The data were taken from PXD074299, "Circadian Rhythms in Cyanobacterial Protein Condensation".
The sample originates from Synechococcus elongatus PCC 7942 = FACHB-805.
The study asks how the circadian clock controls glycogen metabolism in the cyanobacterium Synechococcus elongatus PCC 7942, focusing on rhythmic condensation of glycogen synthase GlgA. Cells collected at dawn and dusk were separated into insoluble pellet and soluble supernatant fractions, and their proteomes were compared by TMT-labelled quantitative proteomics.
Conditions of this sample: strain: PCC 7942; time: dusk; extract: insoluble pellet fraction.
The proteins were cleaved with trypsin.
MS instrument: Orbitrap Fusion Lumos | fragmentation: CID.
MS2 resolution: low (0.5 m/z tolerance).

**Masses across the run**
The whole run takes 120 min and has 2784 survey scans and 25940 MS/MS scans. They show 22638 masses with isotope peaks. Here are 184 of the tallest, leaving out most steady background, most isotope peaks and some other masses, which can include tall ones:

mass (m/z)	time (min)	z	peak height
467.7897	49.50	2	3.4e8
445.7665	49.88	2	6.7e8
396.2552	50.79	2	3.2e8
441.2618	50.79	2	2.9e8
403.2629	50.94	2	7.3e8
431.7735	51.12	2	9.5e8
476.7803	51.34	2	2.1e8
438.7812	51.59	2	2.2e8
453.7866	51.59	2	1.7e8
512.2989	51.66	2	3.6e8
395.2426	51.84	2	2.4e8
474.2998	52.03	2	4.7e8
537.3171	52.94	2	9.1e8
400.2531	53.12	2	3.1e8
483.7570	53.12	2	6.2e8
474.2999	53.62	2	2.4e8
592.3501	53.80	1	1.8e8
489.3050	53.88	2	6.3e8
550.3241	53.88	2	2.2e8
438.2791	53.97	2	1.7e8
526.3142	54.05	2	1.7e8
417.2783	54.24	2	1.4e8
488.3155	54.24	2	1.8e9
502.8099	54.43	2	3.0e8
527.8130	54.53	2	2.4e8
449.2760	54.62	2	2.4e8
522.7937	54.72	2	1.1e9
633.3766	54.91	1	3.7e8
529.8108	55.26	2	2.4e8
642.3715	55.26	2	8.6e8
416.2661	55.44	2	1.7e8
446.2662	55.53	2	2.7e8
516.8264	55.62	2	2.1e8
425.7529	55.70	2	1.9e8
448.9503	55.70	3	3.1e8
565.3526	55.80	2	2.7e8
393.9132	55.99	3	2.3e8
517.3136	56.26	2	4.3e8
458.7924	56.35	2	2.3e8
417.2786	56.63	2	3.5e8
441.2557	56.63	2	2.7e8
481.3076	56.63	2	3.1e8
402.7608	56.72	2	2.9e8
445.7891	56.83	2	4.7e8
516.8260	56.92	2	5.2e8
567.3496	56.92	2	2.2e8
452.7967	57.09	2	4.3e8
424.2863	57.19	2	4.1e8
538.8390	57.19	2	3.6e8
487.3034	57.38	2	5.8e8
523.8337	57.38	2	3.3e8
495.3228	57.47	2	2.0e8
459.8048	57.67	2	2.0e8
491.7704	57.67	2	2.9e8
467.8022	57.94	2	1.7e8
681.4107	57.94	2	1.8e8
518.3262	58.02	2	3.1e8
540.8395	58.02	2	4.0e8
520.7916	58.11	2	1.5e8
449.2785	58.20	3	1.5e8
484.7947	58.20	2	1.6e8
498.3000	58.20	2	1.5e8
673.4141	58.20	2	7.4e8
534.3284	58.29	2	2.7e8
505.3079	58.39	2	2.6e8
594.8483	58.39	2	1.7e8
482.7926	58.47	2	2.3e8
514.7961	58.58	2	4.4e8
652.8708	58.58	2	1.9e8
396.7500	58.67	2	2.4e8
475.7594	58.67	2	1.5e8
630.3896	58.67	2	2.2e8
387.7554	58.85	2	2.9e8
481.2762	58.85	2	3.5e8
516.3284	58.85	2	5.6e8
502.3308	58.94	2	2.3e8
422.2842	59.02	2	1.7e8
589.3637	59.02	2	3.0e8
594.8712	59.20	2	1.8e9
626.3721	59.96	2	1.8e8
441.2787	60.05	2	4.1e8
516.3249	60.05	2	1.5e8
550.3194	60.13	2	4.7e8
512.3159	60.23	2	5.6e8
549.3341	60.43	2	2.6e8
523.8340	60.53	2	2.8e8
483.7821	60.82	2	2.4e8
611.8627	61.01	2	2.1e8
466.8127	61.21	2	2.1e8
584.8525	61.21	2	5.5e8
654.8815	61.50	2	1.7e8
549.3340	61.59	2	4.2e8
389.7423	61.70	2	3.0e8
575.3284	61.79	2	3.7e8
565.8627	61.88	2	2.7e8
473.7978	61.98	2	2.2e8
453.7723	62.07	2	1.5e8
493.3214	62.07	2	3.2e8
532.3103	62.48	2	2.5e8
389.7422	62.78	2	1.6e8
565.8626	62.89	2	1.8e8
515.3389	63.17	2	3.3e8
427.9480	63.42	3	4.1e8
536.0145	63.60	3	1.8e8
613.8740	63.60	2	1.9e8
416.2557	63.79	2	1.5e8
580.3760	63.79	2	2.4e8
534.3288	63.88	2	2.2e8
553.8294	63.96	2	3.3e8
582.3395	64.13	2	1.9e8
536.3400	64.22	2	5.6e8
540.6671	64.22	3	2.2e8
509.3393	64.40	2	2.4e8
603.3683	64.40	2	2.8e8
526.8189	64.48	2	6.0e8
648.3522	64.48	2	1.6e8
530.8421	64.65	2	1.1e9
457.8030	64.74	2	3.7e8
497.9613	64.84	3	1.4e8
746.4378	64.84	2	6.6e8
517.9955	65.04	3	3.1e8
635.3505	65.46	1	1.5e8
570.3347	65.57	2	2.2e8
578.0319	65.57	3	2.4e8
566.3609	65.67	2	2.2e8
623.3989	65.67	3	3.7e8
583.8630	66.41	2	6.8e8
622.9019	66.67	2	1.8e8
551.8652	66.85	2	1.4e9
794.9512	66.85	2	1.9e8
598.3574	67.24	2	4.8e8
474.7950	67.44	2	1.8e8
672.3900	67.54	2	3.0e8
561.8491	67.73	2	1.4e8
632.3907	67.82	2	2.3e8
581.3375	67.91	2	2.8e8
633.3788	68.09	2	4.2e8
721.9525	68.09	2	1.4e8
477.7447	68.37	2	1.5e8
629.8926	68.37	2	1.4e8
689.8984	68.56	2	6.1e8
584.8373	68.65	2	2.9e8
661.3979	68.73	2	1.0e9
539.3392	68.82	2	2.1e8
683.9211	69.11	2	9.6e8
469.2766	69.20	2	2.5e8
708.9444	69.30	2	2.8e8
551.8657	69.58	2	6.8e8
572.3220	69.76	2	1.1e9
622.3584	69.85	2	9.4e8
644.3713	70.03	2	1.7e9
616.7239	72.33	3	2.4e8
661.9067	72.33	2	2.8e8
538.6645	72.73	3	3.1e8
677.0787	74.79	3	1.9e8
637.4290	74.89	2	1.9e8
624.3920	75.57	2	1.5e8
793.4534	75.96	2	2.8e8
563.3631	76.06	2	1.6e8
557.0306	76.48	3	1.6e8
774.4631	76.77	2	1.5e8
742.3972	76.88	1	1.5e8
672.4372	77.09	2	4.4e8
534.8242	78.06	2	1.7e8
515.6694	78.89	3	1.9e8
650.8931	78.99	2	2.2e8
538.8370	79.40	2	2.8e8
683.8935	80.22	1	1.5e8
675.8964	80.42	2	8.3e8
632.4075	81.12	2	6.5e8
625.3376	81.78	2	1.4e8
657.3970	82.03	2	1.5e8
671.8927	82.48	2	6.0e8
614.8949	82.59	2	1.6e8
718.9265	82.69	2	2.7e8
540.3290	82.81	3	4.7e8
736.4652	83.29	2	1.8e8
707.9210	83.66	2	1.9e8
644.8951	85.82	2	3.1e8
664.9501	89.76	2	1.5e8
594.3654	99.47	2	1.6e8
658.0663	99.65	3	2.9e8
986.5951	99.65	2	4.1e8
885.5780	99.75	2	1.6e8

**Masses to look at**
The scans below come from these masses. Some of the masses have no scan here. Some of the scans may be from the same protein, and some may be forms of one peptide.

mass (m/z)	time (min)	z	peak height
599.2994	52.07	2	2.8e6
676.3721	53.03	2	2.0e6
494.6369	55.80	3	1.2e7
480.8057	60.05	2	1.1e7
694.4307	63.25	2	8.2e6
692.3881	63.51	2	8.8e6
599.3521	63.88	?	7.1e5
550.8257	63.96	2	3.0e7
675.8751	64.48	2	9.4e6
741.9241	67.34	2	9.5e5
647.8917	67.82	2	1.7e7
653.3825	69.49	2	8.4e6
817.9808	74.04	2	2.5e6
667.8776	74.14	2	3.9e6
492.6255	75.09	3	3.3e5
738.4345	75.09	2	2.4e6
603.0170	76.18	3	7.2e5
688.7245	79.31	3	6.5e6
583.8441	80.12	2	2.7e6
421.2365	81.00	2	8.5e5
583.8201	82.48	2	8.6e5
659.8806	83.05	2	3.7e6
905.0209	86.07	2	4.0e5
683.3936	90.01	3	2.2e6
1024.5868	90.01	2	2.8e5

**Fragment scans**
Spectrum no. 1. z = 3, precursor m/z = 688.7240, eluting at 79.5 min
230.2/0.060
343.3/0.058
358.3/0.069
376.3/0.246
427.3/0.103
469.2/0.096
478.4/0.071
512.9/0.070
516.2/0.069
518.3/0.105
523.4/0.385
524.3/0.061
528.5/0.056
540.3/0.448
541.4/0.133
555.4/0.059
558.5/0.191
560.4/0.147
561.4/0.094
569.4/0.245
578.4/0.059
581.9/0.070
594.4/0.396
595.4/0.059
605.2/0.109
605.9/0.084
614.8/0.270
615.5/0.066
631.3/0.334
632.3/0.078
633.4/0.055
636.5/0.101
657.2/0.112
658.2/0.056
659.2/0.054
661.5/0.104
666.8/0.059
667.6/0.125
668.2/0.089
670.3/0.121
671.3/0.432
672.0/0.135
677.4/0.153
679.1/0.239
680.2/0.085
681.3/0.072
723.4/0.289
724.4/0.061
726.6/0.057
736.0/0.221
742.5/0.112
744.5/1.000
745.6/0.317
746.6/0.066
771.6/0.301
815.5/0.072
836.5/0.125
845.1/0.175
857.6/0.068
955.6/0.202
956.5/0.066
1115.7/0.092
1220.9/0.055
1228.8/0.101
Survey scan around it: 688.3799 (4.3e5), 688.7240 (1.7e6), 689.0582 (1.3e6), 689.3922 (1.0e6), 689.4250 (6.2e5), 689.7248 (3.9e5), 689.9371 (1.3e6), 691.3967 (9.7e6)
Candidate peptides:
#1 (tmt)-IQVGQTVC(cam)ILEAM(ox)K(tmt) (0.99)
Source protein: Biotin carboxyl carrier protein of acetyl-CoA carboxylase (accB, Q54761)
Peak assignments: 671.3 b10^2+, 594.4 y3, 523.4 y2, 771.6 b12^2+, 723.4 y4, 614.8 b9^2+, 376.3 y1, 736.0 b11^2+, 955.6 b7, 558.5 b8^2+, 845.1 b13^2+, 836.5 y5, 605.2 y8^2+, 1228.8 b9, 469.2 b7-H2O^2+, 1115.7 b8, 605.9 b9-H2O^2+, 478.4 b7^2+, 358.3 y1-H2O, 956.5 b7 M+1, 524.3 y2 M+1, 724.4 y4 M+1, 555.4 y7^2+, 595.4 y3 M+1, 343.3 b1

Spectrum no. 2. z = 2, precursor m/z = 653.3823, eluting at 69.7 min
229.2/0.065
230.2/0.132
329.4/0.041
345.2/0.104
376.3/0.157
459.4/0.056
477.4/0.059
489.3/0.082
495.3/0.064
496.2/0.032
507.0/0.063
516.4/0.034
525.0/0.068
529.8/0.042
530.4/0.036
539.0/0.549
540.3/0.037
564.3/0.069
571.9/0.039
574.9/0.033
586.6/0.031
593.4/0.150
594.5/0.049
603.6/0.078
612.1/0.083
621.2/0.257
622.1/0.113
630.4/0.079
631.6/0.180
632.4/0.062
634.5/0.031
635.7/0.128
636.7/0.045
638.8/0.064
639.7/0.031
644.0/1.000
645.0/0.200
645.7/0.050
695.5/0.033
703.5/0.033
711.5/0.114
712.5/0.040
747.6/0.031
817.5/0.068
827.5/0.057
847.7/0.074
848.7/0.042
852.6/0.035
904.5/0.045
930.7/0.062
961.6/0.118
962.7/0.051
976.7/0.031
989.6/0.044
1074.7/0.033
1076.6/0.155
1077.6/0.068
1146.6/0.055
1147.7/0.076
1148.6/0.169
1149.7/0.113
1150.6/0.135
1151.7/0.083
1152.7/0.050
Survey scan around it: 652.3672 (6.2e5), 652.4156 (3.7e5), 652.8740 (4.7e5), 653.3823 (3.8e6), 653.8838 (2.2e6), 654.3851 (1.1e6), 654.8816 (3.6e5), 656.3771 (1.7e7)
Candidate peptides:
#1 (tmt)-DGGPFNLK(tmt) (0.99)
Source protein: ADP-ribosylglycohydrolase-like (Synpcc7942_1562, Q31MX7)
Peak assignments: 644.0 precursor-H2O^2+, 376.3 y1, 961.6 y7, 345.2 b1, 489.3 y2, 847.7 y5, 817.5 b6, 930.7 b7, 459.4 b3, 962.7 y7 M+1, 904.5 y6, 848.7 y5 M+1, 703.5 b5

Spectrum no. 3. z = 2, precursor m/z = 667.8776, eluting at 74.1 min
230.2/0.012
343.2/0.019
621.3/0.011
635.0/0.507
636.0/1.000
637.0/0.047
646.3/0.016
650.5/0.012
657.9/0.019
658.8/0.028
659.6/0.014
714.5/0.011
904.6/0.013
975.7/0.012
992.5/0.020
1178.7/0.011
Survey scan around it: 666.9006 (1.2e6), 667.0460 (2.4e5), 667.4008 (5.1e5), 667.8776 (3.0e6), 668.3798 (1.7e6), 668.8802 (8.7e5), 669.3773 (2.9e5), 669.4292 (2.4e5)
Candidate peptides:
#1 (tmt)-LMM(ox)GLLAGQR (0.50)
#2 (tmt)-LM(ox)MGLLAGQR (0.40)
Too few site-determining ions to place the modification firmly.
Source protein: 3-phosphoshikimate 1-carboxyvinyltransferase (aroA, Q31RQ5)
Peak assignments (first sequence): 658.8 precursor-H2O^2+, 992.5 y9, 904.6 b6, 975.7 b7, 621.3 b3

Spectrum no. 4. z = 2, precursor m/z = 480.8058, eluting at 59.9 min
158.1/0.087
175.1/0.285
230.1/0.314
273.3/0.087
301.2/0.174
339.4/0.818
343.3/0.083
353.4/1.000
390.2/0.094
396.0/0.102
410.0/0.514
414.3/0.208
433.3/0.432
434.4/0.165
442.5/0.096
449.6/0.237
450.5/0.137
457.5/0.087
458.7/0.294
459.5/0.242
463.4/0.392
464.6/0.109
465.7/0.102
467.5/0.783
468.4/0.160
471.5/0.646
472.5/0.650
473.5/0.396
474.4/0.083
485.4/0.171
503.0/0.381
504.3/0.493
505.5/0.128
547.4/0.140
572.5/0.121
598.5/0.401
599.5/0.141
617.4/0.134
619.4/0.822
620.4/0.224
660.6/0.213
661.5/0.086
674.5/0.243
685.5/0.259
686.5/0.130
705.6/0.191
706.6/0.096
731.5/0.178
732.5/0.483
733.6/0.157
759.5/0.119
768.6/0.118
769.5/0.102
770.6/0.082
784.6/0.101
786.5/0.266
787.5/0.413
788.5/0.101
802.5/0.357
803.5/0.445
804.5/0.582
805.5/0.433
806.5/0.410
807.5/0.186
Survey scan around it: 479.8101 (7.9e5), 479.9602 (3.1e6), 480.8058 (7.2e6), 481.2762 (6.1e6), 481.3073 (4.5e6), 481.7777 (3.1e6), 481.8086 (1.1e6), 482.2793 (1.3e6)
Candidate peptides:
#1 (tmt)-AIALSTR (0.95)
Source protein: DUF3318 domain-containing protein (Synpcc7942_0710, Q31QC7)
Peak assignments: 471.5 precursor-H2O^2+, 598.5 b4, 175.1 y1, 786.5 b6, 685.5 b5, 660.6 y6, 414.3 b2, 301.2 b1, 485.4 b3, 599.5 b4 M+1, 547.4 y5, 686.5 b5 M+1, 768.6 b6-H2O, 273.3 a1, 158.1 y1-NH3, 457.5 a3, 661.5 y6 M+1

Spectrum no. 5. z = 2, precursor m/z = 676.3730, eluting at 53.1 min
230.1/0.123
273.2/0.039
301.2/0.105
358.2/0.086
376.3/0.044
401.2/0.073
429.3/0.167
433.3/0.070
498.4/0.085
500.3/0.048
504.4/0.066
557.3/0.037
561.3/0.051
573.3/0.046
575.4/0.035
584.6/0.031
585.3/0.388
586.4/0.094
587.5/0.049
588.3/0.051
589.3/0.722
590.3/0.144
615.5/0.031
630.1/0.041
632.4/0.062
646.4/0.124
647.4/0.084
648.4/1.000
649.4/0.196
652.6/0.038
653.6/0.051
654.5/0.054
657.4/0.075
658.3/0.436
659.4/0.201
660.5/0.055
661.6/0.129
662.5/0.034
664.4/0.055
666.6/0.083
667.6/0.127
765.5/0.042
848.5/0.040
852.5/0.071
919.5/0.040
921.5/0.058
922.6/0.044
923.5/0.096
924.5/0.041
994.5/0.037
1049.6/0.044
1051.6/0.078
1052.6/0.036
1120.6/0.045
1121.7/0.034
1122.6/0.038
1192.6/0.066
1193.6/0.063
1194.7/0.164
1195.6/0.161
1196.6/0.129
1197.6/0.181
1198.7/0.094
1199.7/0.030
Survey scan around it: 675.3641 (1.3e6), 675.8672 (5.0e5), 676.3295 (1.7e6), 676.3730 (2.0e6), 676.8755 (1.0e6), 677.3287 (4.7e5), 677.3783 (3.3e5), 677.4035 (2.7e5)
Candidate peptides:
#1 (ac)-M(ox)SRRTSAQK(tmt) (0.35)
Source protein: Small ribosomal subunit protein uS7 (rpsG, Q31PV3), if the peptide is right
Peak assignments: 589.3 b4, 590.3 b4 M+1, 667.6 precursor-H2O^2+, 358.2 y1-H2O, 433.3 b3, 504.4 y2, 561.3 a4, 376.3 y1, 919.5 y6, 848.5 b7, 557.3 y3-H2O, 575.4 y3

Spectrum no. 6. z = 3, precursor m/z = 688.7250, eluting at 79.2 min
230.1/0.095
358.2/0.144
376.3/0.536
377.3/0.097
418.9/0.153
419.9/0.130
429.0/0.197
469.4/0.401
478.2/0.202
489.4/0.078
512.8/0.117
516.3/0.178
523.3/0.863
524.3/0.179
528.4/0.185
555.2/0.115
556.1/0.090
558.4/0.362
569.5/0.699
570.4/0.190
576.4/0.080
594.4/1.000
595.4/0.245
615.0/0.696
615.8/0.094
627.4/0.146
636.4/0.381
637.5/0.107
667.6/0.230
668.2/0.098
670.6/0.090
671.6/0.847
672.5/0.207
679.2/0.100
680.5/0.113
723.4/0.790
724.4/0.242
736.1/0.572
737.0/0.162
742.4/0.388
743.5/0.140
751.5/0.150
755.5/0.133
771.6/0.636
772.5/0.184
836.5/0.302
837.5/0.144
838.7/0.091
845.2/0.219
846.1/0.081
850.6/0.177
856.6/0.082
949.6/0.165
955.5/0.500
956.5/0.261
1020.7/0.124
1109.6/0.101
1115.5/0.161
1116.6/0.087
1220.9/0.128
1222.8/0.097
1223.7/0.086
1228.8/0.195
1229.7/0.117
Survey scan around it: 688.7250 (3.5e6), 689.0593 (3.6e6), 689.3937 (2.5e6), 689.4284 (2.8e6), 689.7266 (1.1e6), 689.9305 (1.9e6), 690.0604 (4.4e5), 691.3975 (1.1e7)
The same precursor as scan 1 and at about the same time. The peaks in common include scan 1's b12^2+, b13^2+, y1, y2, y3, y4, y5 and y7^2+.
Candidate peptides:
#1 (tmt)-IQVGQTVC(cam)ILEAM(ox)K(tmt) (0.99)
Source protein: Biotin carboxyl carrier protein of acetyl-CoA carboxylase (accB, Q54761)
Peak assignments: 594.4 y3, 523.3 y2, 671.6 b10^2+, 723.4 y4, 615.0 b9^2+, 771.6 b12^2+, 736.1 b11^2+, 376.3 y1, 955.5 b7, 469.4 b7-H2O^2+, 558.4 b8^2+, 836.5 y5, 956.5 b7 M+1, 595.4 y3 M+1, 724.4 y4 M+1, 845.2 b13^2+, 478.2 b7^2+, 1228.8 b9, 524.3 y2 M+1, 949.6 y6, 1115.5 b8, 418.9 y5^2+, 627.4 b4, 837.5 y5 M+1, 755.5 b5, 1229.7 b9 M+1, 555.2 y7^2+, 1109.6 y7, 377.3 y1 M+1, 1116.6 b8 M+1, 856.6 b6, 576.4 y3-H2O

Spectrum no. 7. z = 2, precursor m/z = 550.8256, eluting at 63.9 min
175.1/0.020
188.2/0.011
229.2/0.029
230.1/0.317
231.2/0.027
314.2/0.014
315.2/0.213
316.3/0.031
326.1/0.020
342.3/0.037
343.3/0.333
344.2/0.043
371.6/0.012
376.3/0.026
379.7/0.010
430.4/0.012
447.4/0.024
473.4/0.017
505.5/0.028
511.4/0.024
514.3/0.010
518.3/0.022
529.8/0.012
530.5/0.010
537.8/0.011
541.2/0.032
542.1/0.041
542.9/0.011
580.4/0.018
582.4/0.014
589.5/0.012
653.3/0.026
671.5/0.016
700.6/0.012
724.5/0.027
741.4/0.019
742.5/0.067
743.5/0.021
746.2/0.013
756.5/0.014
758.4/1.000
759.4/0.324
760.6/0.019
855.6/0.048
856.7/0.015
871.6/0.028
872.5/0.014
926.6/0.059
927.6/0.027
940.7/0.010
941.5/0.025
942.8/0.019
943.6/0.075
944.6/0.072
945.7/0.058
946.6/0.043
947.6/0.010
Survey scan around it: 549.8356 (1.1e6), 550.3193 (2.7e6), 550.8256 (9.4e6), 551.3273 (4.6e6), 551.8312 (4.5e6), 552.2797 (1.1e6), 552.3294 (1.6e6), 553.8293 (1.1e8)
Candidate peptides:
#1 (tmt)-IPAC(cam)ALAR (0.99)
Source protein: L-threonylcarbamoyladenylate synthase (Synpcc7942_1864, Q31M25)
Peak assignments: 758.4 y7, 343.3 b1, 759.4 y7 M+1, 315.2 a1, 742.5 b5, 926.6 b7, 855.6 b6, 542.1 precursor-H2O^2+, 342.3 y3-NH3, 229.2 y2-NH3, 724.5 b5-H2O, 927.6 b7 M+1, 511.4 b3, 743.5 b5 M+1, 856.7 b6 M+1

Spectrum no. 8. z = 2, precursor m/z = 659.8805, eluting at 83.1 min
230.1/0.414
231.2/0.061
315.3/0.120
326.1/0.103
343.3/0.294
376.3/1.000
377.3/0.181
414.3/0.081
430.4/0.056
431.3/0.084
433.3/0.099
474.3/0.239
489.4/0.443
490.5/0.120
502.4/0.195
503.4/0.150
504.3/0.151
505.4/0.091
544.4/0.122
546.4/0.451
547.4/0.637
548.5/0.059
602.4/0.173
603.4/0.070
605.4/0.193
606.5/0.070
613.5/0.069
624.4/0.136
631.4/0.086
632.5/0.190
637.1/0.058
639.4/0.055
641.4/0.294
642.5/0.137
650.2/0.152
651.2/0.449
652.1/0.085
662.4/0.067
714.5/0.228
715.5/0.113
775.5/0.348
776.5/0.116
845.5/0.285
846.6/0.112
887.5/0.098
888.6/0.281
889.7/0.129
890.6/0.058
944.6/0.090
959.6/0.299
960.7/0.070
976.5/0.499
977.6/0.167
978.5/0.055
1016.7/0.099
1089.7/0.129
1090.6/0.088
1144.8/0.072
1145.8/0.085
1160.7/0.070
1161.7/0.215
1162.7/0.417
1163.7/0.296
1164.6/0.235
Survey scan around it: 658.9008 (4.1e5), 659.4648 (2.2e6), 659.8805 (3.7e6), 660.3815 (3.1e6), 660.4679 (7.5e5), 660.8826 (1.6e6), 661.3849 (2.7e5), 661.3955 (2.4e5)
Candidate peptides:
#1 (tmt)-LMMGLLAGQR (0.99)
Source protein: 3-phosphoshikimate 1-carboxyvinyltransferase (aroA, Q31RQ5)
Peak assignments: 976.5 y9, 651.2 precursor-H2O^2+, 775.5 b5, 959.6 b7, 343.3 b1, 845.5 y8, 888.6 b6, 474.3 b2, 714.5 y7, 605.4 b3, 977.6 y9 M+1, 889.7 b6 M+1, 544.4 y5, 315.3 a1, 776.5 b5 M+1, 715.5 y7 M+1, 846.6 y8 M+1, 1016.7 b8, 431.3 y4, 414.3 y4-NH3, 1144.8 b9, 606.5 b3 M+1, 960.7 b7 M+1, 662.4 b4, 639.4 y6-H2O

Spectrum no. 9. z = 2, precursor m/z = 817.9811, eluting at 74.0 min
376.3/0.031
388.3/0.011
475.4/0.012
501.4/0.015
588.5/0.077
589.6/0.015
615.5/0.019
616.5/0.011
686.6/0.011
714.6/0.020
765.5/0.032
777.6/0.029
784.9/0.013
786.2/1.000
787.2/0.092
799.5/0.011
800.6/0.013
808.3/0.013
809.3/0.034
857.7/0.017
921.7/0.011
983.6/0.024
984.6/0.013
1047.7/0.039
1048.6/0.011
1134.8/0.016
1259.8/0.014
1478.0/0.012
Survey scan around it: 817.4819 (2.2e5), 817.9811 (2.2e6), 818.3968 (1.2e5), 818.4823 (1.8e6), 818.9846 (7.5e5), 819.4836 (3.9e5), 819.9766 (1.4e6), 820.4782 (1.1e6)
Candidate peptides:
#1 (tmt)-ASINVAM(ox)DLVK(tmt) (0.90)
Source protein: Phosphate acyltransferase (plsX, Q31N85)
Peak assignments: 588.5 y3, 1047.7 b8, 809.3 precursor-H2O^2+, 376.3 y1, 714.6 b5, 615.5 b4, 589.6 y3 M+1, 501.4 b3, 1259.8 b10, 475.4 y2, 1048.6 b8 M+1, 388.3 b2

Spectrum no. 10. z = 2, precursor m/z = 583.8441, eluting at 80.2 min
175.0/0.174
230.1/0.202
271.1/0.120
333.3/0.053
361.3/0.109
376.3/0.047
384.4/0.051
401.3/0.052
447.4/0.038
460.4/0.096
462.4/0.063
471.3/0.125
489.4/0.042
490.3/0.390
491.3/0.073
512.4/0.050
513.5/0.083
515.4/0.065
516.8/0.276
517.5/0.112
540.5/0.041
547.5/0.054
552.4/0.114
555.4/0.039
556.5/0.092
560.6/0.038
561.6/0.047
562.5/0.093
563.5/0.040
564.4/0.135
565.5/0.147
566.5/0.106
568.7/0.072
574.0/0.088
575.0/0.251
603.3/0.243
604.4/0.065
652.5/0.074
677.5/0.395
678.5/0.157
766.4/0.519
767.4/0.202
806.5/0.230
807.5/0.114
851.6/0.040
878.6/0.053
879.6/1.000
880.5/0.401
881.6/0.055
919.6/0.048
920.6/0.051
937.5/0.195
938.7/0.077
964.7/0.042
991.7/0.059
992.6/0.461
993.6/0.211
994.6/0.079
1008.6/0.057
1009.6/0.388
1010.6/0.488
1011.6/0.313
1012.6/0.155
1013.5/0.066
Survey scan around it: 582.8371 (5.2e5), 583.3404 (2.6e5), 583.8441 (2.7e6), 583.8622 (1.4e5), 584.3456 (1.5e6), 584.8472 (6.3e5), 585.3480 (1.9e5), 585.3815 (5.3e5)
Candidate peptides:
#1 (tmt)-MELYLIR (0.99)
Source protein: Phosphohistidine phosphatase, SixA (Synpcc7942_0613, Q31QM4)
Peak assignments: 879.6 b5, 766.4 b4, 992.6 b6, 880.5 b5 M+1, 677.5 y5, 490.3 b2, 575.0 precursor-H2O^2+, 603.3 b3, 806.5 y6, 993.6 b6 M+1, 767.4 b4 M+1, 175.0 y1, 678.5 y5 M+1, 564.4 y4, 271.1 y2-NH3, 807.5 y6 M+1, 361.3 b1, 491.3 b2 M+1, 604.4 b3 M+1, 462.4 a2, 333.3 a1, 401.3 y3, 384.4 y3-NH3, 964.7 a6, 851.6 a5

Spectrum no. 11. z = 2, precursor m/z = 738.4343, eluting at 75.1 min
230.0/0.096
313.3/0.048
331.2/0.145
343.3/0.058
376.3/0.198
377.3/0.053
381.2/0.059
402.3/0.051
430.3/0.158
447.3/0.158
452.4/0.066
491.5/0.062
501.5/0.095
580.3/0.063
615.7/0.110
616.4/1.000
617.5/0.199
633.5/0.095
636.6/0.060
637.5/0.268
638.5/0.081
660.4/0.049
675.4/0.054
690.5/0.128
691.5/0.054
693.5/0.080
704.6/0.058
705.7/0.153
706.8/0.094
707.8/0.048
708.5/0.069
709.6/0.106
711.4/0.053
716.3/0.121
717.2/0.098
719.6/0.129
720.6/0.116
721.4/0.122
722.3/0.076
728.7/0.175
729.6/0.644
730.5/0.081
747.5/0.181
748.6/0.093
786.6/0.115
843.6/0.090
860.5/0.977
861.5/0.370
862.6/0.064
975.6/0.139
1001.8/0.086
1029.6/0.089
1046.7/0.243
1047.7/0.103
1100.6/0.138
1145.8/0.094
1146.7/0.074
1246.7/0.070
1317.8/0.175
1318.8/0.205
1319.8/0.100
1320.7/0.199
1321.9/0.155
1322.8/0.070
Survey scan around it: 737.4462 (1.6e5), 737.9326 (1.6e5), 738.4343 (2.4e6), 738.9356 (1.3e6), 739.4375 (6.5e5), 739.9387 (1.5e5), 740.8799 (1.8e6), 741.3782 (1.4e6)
Candidate peptides:
#1 (tmt)-TVADLGGWAK(tmt) (0.99)
Source protein: Sulfate-binding protein (sbpA, P27366)
Peak assignments: 616.4 b4, 860.5 y6, 729.6 precursor-H2O^2+, 861.5 y6 M+1, 1046.7 y8, 617.5 b4 M+1, 376.3 y1, 747.5 y5, 430.3 b2, 447.3 y2, 331.2 b1, 975.6 y7, 1100.6 b9, 690.5 y4, 786.6 b6, 1047.7 y8 M+1, 633.5 y3, 501.5 b3, 1145.8 y9, 748.6 y5 M+1, 843.6 b7 or y6-NH3, 1029.6 b8, 1146.7 y9 M+1, 691.5 y4 M+1, 377.3 y1 M+1, 711.4 b5-H2O, 402.3 a2

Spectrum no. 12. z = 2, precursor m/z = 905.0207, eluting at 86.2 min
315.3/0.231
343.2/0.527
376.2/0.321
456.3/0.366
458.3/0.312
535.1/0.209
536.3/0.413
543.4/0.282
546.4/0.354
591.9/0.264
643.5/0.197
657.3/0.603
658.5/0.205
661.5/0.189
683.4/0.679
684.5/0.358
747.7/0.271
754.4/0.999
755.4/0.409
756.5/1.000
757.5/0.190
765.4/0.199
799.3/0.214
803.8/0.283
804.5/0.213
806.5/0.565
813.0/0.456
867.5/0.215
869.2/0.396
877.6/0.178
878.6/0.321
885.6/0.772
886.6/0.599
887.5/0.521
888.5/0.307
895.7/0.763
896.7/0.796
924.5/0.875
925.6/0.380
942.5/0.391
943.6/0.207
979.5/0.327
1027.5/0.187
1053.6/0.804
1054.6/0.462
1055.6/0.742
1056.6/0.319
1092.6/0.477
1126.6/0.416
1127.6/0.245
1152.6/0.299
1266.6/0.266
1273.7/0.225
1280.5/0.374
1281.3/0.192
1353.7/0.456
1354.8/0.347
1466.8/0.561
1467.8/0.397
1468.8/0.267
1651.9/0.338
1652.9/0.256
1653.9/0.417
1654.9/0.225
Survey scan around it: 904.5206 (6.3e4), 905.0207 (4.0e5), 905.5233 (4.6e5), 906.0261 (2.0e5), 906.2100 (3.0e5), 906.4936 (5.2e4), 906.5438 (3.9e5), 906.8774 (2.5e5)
Candidate peptides:
#1 (tmt)-ILSNVEGIAFC(cam)K(tmt) (0.99)
Source protein: PhoH-like protein (Synpcc7942_1775, Q31MB4)
Peak assignments: 756.5 b5, 754.4 y4, 924.5 y6, 1053.6 y7, 885.6 b6, 1055.6 b8, 683.4 y3, 657.3 b4, 1466.8 y11, 343.2 b1, 1054.6 y7 M+1, 1353.7 y10, 1126.6 b9, 536.3 y2, 755.4 y4 M+1, 1467.8 y11 M+1, 942.5 b7, 925.6 y6 M+1, 456.3 b2, 684.5 y3 M+1, 1354.8 y10 M+1, 376.2 y1, 1056.6 b8 M+1, 1152.6 y8, 543.4 b3, 1266.6 y9, 1127.6 b9 M+1, 315.3 a1, 1273.7 b10, 867.5 y5 or b6-H2O, 943.6 b7 M+1, 658.5 b4 M+1, 757.5 b5 M+1

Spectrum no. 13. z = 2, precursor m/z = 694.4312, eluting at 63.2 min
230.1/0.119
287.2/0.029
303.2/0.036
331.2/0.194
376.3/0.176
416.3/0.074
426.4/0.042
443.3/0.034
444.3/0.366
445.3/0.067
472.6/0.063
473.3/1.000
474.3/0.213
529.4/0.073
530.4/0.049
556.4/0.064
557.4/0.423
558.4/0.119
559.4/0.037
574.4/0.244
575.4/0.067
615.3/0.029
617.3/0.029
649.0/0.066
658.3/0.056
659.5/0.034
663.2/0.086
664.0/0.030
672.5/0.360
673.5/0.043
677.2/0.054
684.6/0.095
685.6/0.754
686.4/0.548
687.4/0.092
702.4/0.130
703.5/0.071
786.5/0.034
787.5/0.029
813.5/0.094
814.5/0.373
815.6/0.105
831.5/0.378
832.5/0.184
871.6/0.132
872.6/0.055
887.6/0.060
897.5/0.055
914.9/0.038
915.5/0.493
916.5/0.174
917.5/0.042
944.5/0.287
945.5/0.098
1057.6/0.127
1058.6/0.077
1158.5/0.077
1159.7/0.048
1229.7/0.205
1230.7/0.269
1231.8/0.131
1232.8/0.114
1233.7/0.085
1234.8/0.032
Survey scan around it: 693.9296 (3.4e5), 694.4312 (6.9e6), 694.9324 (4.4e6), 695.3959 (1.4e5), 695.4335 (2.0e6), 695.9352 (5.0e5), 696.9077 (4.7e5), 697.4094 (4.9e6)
Candidate peptides:
#1 (tmt)-TLIEQTPK(tmt) (0.99)
Source protein: DUF3318 domain-containing protein (Synpcc7942_0710, Q31QC7)
Peak assignments: 473.3 y2, 685.6 precursor-H2O^2+, 915.5 b6, 557.4 b3, 831.5 y5, 814.5 b5, 444.3 b2, 944.5 y6, 574.4 y3, 474.3 y2 M+1, 331.2 b1, 832.5 y5 M+1, 376.3 y1, 916.5 b6 M+1, 702.4 y4, 1057.6 y7, 558.4 b3 M+1, 815.6 b5 M+1, 945.5 y6 M+1, 813.5 y5-H2O, 1058.6 y7 M+1, 703.5 y4 M+1, 575.4 y3 M+1, 445.3 b2 M+1, 556.4 y3-H2O, 887.6 a6, 897.5 b6-H2O, 426.4 b2-H2O, 303.2 a1, 786.5 a5

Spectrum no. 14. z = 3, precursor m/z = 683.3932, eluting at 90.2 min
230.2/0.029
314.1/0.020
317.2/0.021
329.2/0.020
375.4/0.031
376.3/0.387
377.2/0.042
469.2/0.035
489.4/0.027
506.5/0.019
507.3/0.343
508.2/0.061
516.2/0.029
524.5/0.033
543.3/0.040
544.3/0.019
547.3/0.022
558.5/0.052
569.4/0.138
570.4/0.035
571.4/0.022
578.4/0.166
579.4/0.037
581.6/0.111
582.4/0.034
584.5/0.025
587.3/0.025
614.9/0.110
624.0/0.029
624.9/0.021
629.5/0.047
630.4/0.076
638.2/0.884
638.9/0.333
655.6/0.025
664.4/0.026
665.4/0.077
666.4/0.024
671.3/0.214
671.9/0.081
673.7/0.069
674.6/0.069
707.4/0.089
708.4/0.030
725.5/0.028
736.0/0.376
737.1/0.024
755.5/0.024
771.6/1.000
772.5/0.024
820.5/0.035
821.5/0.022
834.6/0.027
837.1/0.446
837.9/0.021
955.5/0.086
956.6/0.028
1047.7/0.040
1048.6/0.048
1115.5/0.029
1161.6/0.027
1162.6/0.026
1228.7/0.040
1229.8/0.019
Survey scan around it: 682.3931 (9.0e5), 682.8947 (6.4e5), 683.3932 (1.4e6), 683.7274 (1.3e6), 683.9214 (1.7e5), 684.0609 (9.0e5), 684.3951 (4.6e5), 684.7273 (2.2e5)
Compared with scan 1, this peptide measures about 15.99 Da lighter. Recurring here: scan 1's b7, b8^2+, b9, b9^2+, b10^2+, b11^2+, b12^2+ and y1. Moved by the same mass, divided by the ion's charge: that scan's b13^2+ to 837.1, y2 to 507.3, y3 to 578.4, y4 to 707.4, y5 to 820.5.
Candidate peptides:
#1 (tmt)-IQVGQTVC(cam)ILEAMK(tmt) (0.99)
Source protein: Biotin carboxyl carrier protein of acetyl-CoA carboxylase (accB, Q54761)
Peak assignments: 771.6 b12^2+, 837.1 b13^2+, 376.3 y1, 736.0 b11^2+, 507.3 y2, 671.3 b10^2+, 578.4 y3, 614.9 b9^2+, 707.4 y4, 955.5 b7, 508.2 y2 M+1, 558.5 b8^2+, 377.2 y1 M+1, 1228.7 b9, 579.4 y3 M+1, 820.5 y5, 708.4 y4 M+1, 956.6 b7 M+1, 489.4 y2-H2O, 755.5 b5, 547.3 y7^2+, 821.5 y5 M+1, 1229.8 b9 M+1

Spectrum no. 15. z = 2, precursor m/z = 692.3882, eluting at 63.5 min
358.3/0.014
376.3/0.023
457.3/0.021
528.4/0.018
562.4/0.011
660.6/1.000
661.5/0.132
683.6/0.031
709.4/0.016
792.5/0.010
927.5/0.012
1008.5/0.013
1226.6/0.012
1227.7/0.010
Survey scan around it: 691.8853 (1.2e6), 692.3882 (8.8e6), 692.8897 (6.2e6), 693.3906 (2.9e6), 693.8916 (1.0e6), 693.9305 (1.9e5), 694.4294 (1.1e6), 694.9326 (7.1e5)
Candidate peptides:
#1 (tmt)-GAVAM(ox)FGEK(tmt) (0.90)
Source protein: Alanine--tRNA ligase (alaS, Q31PW3)
Peak assignments: 683.6 precursor-H2O^2+, 376.3 y1, 457.3 b3, 528.4 b4, 709.4 y4, 562.4 y3

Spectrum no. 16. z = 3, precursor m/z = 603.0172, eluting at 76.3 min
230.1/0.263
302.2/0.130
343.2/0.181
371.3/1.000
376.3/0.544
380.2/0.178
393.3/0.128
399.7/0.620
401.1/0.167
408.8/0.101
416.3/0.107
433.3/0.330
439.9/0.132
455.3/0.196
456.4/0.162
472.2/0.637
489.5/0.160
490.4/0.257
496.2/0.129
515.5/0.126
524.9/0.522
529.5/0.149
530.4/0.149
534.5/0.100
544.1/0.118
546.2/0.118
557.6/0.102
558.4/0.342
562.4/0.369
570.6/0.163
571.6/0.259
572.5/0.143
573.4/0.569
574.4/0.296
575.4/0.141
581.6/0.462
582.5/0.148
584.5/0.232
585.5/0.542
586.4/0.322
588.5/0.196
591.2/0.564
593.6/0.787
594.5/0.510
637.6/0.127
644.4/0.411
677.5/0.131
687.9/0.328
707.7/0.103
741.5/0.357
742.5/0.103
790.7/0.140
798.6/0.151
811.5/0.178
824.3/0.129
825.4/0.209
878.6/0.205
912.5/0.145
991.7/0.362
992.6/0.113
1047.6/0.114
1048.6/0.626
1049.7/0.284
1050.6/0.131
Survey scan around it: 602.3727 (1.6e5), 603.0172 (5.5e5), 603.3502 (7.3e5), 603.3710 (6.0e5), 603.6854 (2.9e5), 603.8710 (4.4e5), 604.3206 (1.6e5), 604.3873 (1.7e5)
Candidate peptides:
#1 (tmt)-ETLTFGLGPAGTGK(tmt) (0.99)
Source protein: PhoH-like protein (Synpcc7942_1775, Q31MB4)
Peak assignments: 1048.6 b8, 573.4 b3 or b9^2+, 591.2 y4, 376.3 y1, 524.9 b8^2+, 991.7 b7, 433.3 y2, 687.9 b12^2+, 1049.7 b8 M+1, 878.6 b6, 380.2 y6^2+, 637.6 b11^2+, 992.6 b7 M+1, 416.3 y2-NH3, 408.8 y7^2+, 534.5 y3

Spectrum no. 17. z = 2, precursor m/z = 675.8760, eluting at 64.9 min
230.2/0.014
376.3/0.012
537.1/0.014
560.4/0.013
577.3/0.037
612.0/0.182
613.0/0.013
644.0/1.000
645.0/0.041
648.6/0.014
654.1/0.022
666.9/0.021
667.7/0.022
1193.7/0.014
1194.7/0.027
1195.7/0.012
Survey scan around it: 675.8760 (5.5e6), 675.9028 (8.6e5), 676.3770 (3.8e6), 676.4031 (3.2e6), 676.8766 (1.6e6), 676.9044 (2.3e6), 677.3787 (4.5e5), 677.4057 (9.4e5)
Candidate peptides:
#1 (tmt)-LM(ox)M(ox)GLLAGQR (0.60)
Source protein: 3-phosphoshikimate 1-carboxyvinyltransferase (aroA, Q31RQ5), if the peptide is right
Peak assignments: 667.7 precursor-NH3^2+, 666.9 precursor-H2O^2+

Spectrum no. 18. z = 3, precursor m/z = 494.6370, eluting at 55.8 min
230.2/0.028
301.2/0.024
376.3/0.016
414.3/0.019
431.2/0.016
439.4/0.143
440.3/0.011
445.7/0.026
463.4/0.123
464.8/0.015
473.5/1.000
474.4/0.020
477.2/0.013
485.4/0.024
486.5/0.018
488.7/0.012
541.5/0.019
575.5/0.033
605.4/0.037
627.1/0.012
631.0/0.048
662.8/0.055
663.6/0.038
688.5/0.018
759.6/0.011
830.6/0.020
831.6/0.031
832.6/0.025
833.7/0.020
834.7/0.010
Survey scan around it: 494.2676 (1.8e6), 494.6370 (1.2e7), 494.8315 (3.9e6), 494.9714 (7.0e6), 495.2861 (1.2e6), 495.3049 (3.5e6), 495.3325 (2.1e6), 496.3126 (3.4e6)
Candidate peptides:
#1 (tmt)-LM(ox)DSGK(tmt)K(tmt) (0.90)
Source protein: Small ribosomal subunit protein uS7 (rpsG, Q31PV3)
Peak assignments: 439.4 y4^2+, 605.4 b3

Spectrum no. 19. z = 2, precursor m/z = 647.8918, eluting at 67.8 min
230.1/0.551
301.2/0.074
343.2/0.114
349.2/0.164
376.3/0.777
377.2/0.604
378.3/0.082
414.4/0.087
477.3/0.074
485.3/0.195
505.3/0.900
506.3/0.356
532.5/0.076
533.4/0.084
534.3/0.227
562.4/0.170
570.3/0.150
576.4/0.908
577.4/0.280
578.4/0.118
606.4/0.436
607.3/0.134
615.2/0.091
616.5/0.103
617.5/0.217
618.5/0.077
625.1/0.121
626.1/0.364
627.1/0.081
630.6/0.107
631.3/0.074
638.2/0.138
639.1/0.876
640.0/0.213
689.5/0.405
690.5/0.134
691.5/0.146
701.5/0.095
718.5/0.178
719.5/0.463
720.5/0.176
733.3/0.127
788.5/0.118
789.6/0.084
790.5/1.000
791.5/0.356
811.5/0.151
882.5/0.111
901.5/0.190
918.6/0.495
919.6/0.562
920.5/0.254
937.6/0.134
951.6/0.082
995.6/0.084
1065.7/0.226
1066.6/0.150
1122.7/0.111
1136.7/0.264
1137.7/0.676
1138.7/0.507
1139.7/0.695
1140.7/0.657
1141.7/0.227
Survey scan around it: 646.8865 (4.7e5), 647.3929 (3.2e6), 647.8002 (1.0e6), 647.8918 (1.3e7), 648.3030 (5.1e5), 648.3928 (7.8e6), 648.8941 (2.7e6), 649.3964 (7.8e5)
Candidate peptides:
#1 (tmt)-FQTLAEK(tmt) (0.99)
Source protein: ADP-ribosylglycohydrolase-like (Synpcc7942_1562, Q31MX7)
Peak assignments: 790.5 y5, 576.4 y3, 505.3 y2 or b2, 639.1 precursor-H2O^2+, 376.3 y1, 919.6 b6, 918.6 y6, 719.5 b4, 606.4 b3, 689.5 y4, 791.5 y5 M+1, 577.4 y3 M+1, 920.5 b6 M+1, 901.5 b6-H2O or y6-NH3, 720.5 b4 M+1, 349.2 a1, 691.5 a4, 607.3 b3 M+1, 690.5 y4 M+1, 701.5 b4-H2O, 477.3 a2

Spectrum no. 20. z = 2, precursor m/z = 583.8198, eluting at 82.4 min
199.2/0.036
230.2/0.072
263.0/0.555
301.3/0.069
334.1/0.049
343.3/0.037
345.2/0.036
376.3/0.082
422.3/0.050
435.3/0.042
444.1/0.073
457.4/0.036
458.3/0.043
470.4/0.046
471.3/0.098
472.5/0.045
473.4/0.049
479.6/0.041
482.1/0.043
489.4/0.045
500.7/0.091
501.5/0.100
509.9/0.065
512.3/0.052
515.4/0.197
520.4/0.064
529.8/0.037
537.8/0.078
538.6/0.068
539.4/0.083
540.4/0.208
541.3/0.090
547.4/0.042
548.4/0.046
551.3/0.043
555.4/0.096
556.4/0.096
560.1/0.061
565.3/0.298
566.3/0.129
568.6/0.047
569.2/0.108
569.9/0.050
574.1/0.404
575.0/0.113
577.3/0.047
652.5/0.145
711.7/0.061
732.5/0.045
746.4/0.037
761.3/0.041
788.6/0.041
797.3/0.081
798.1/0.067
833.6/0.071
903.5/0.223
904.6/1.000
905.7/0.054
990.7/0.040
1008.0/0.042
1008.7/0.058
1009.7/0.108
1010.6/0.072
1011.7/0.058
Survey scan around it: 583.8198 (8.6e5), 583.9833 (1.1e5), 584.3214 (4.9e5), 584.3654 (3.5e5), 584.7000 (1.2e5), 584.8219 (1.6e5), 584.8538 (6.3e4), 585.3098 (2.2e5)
Candidate peptides:
#1 (tmt)-FLEITAPM(ox) (0.90)
Source protein: Biotin carboxyl carrier protein of acetyl-CoA carboxylase (accB, Q54761)
Peak assignments: 904.6 b6, 263.0 y2, 833.6 b5, 905.7 b6 M+1, 334.1 y3, 548.4 y5, 732.5 b4

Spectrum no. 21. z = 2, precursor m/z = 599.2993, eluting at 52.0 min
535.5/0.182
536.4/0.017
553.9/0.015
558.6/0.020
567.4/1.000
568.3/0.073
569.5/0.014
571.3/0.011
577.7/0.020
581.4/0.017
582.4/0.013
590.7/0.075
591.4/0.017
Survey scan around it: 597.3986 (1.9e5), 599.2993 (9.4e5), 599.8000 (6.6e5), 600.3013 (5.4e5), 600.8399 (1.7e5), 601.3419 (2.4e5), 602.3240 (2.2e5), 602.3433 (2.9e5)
Candidate peptides:
#1 (tmt)-NAM(ox)IGGM(ox)SR (0.60)
Source protein: Acyl-[acyl-carrier-protein]--UDP-N-acetylglucosamine O-acyltransferase (Synpcc7942_0931, Q31PQ8), if the peptide is right
Peak assignments: no assignments

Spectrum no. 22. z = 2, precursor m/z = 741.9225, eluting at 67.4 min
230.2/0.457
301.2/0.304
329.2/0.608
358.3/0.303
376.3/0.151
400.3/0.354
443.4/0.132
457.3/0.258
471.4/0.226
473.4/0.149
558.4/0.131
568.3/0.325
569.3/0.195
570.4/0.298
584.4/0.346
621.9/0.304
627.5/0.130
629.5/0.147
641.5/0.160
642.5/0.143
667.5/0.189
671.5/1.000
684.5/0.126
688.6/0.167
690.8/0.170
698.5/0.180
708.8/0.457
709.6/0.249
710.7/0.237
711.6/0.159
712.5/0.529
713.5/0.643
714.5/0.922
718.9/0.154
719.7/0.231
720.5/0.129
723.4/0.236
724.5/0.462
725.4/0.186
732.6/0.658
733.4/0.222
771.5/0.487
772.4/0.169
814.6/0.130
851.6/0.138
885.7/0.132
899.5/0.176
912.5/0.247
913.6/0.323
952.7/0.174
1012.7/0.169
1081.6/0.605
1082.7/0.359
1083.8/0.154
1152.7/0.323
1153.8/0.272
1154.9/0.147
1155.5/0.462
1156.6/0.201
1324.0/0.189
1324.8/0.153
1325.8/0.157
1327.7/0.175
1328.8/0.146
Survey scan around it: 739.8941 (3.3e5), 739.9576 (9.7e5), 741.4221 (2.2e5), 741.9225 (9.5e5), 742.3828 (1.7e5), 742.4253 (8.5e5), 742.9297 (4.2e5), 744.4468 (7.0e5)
Candidate peptides:
#1 (tmt)-AGLIQPGWQQR (0.95)
Source protein: Sulfate-binding protein (sbpA, P27366)
Peak assignments: 732.6 precursor-H2O^2+, 712.5 b5, 771.5 y6, 584.4 b4, 301.2 b1, 358.3 b2, 471.4 b3, 899.5 y7, 1012.7 y8, 772.4 y6 M+1, 443.4 a3, 684.5 a5

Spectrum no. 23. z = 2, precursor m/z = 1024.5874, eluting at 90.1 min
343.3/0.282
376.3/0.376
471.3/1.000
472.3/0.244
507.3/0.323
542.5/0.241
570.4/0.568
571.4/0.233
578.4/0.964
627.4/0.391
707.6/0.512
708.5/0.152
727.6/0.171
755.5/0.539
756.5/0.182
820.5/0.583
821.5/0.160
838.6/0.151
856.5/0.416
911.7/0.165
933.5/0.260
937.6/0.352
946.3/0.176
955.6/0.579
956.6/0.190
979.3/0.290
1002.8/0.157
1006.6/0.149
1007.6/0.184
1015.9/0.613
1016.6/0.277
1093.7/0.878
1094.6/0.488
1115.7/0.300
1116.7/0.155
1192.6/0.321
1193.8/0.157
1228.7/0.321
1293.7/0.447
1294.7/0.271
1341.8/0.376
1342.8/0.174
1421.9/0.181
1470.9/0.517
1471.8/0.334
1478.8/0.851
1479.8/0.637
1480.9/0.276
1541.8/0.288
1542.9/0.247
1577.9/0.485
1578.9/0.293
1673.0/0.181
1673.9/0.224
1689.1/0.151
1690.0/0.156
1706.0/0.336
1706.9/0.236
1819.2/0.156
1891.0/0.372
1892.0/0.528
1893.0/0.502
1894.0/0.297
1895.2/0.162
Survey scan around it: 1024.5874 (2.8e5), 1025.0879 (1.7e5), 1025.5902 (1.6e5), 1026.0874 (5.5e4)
Same neutral mass as scan 14, in a different charge state and at about the same time. The peaks in common include that scan's b5, b7, b9, y1, y2, y3, y4 and y5.
Candidate peptides:
#1 (tmt)-IQVGQTVC(cam)ILEAMK(tmt) (0.99)
Source protein: Biotin carboxyl carrier protein of acetyl-CoA carboxylase (accB, Q54761)
Peak assignments: 471.3 b2, 578.4 y3, 1093.7 y7, 1478.8 y11, 1479.8 y11 M+1, 1015.9 precursor-H2O^2+, 820.5 y5, 955.6 b7, 570.4 b3, 755.5 b5, 1470.9 b11, 707.6 y4, 1094.6 y7 M+1, 1577.9 y12, 1293.7 y9, 856.5 b6, 627.4 b4, 1341.8 b10, 376.3 y1, 937.6 b7-H2O, 1706.0 y13, 1471.8 b11 M+1, 507.3 y2, 1192.6 y8, 1228.7 b9, 1115.7 b8, 1578.9 y12 M+1, 1541.8 b12, 343.3 b1, 1294.7 y9 M+1, 933.5 y6, 1542.9 b12 M+1, 472.3 b2 M+1, 542.5 a3, 1706.9 y13 M+1, 571.4 b3 M+1, 1673.9 b13 M+1, 956.6 b7 M+1, 756.5 b5 M+1, 1421.9 y10, 1673.0 b13, 1342.8 b10 M+1, 821.5 y5 M+1, 1193.8 y8 M+1, 1116.7 b8 M+1, 708.5 y4 M+1, 838.6 b6-H2O

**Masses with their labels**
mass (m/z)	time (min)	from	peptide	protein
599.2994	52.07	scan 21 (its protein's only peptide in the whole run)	(tmt)-NAM(ox)IGGM(ox)SR (uncertain)	Acyl-[acyl-carrier-protein]--UDP-N-acetylglucosamine O-acyltransferase (Q31PQ8), if the peptide is right (rests on one peptide)
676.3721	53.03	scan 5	(ac)-M(ox)SRRTSAQK(tmt) (only a guess)	rpsG, if the peptide is right
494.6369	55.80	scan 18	(tmt)-LM(ox)DSGK(tmt)K(tmt)	rpsG
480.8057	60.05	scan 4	(tmt)-AIALSTR	DUF3318 domain-containing protein (Q31QC7)
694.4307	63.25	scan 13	(tmt)-TLIEQTPK(tmt)	DUF3318 domain-containing protein (Q31QC7)
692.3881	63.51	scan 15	(tmt)-GAVAM(ox)FGEK(tmt)	alaS
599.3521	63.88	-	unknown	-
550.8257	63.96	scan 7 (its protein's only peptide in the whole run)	(tmt)-IPAC(cam)ALAR	L-threonylcarbamoyladenylate synthase (Q31M25) (rests on one peptide)
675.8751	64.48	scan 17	(tmt)-LM(ox)M(ox)GLLAGQR (uncertain)	aroA, if the peptide is right
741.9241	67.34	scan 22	(tmt)-AGLIQPGWQQR	sbpA
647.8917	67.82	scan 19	(tmt)-FQTLAEK(tmt)	ADP-ribosylglycohydrolase-like (Q31MX7)
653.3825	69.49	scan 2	(tmt)-DGGPFNLK(tmt)	ADP-ribosylglycohydrolase-like (Q31MX7)
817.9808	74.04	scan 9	(tmt)-ASINVAM(ox)DLVK(tmt)	plsX
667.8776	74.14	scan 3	(tmt)-LMM(ox)GLLAGQR (site uncertain)	aroA
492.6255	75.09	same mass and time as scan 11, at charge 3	(tmt)-TVADLGGWAK(tmt)	sbpA
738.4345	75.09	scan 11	(tmt)-TVADLGGWAK(tmt)	sbpA
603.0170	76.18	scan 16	(tmt)-ETLTFGLGPAGTGK(tmt)	PhoH-like protein (Q31MB4)
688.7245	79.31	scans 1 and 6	(tmt)-IQVGQTVC(cam)ILEAM(ox)K(tmt)	accB
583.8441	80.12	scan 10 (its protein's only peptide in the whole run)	(tmt)-MELYLIR	Phosphohistidine phosphatase, SixA (Q31QM4) (rests on one peptide)
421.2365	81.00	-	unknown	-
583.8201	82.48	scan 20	(tmt)-FLEITAPM(ox)	accB
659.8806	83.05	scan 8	(tmt)-LMMGLLAGQR	aroA
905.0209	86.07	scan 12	(tmt)-ILSNVEGIAFC(cam)K(tmt)	PhoH-like protein (Q31MB4)
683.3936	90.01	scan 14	(tmt)-IQVGQTVC(cam)ILEAMK(tmt)	accB
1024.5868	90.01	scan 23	(tmt)-IQVGQTVC(cam)ILEAMK(tmt)	accB

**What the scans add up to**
- Scans 1, 6, 14, 20 and 23: 2 peptides of Biotin carboxyl carrier protein of acetyl-CoA carboxylase (accB, Q54761). These scans cover residues 80-87 and 109-122 of its 158 residues.
- Scans 2 and 19: 2 peptides of ADP-ribosylglycohydrolase-like (Synpcc7942_1562, Q31MX7). These scans cover residues 43-50 and 286-292 of its 298 residues.
- Scans 4 and 13: 2 peptides of DUF3318 domain-containing protein (Synpcc7942_0710, Q31QC7). These scans cover residues 157-163 and 181-188 of its 231 residues.
- Scans 11 and 22: 2 peptides of Sulfate-binding protein (sbpA, P27366). These scans cover residues 114-124 and 319-328 of its 350 residues.
- Scans 12 and 16: 2 peptides of PhoH-like protein (Synpcc7942_1775, Q31MB4). These scans cover residues 126-139 and 281-292 of its 321 residues.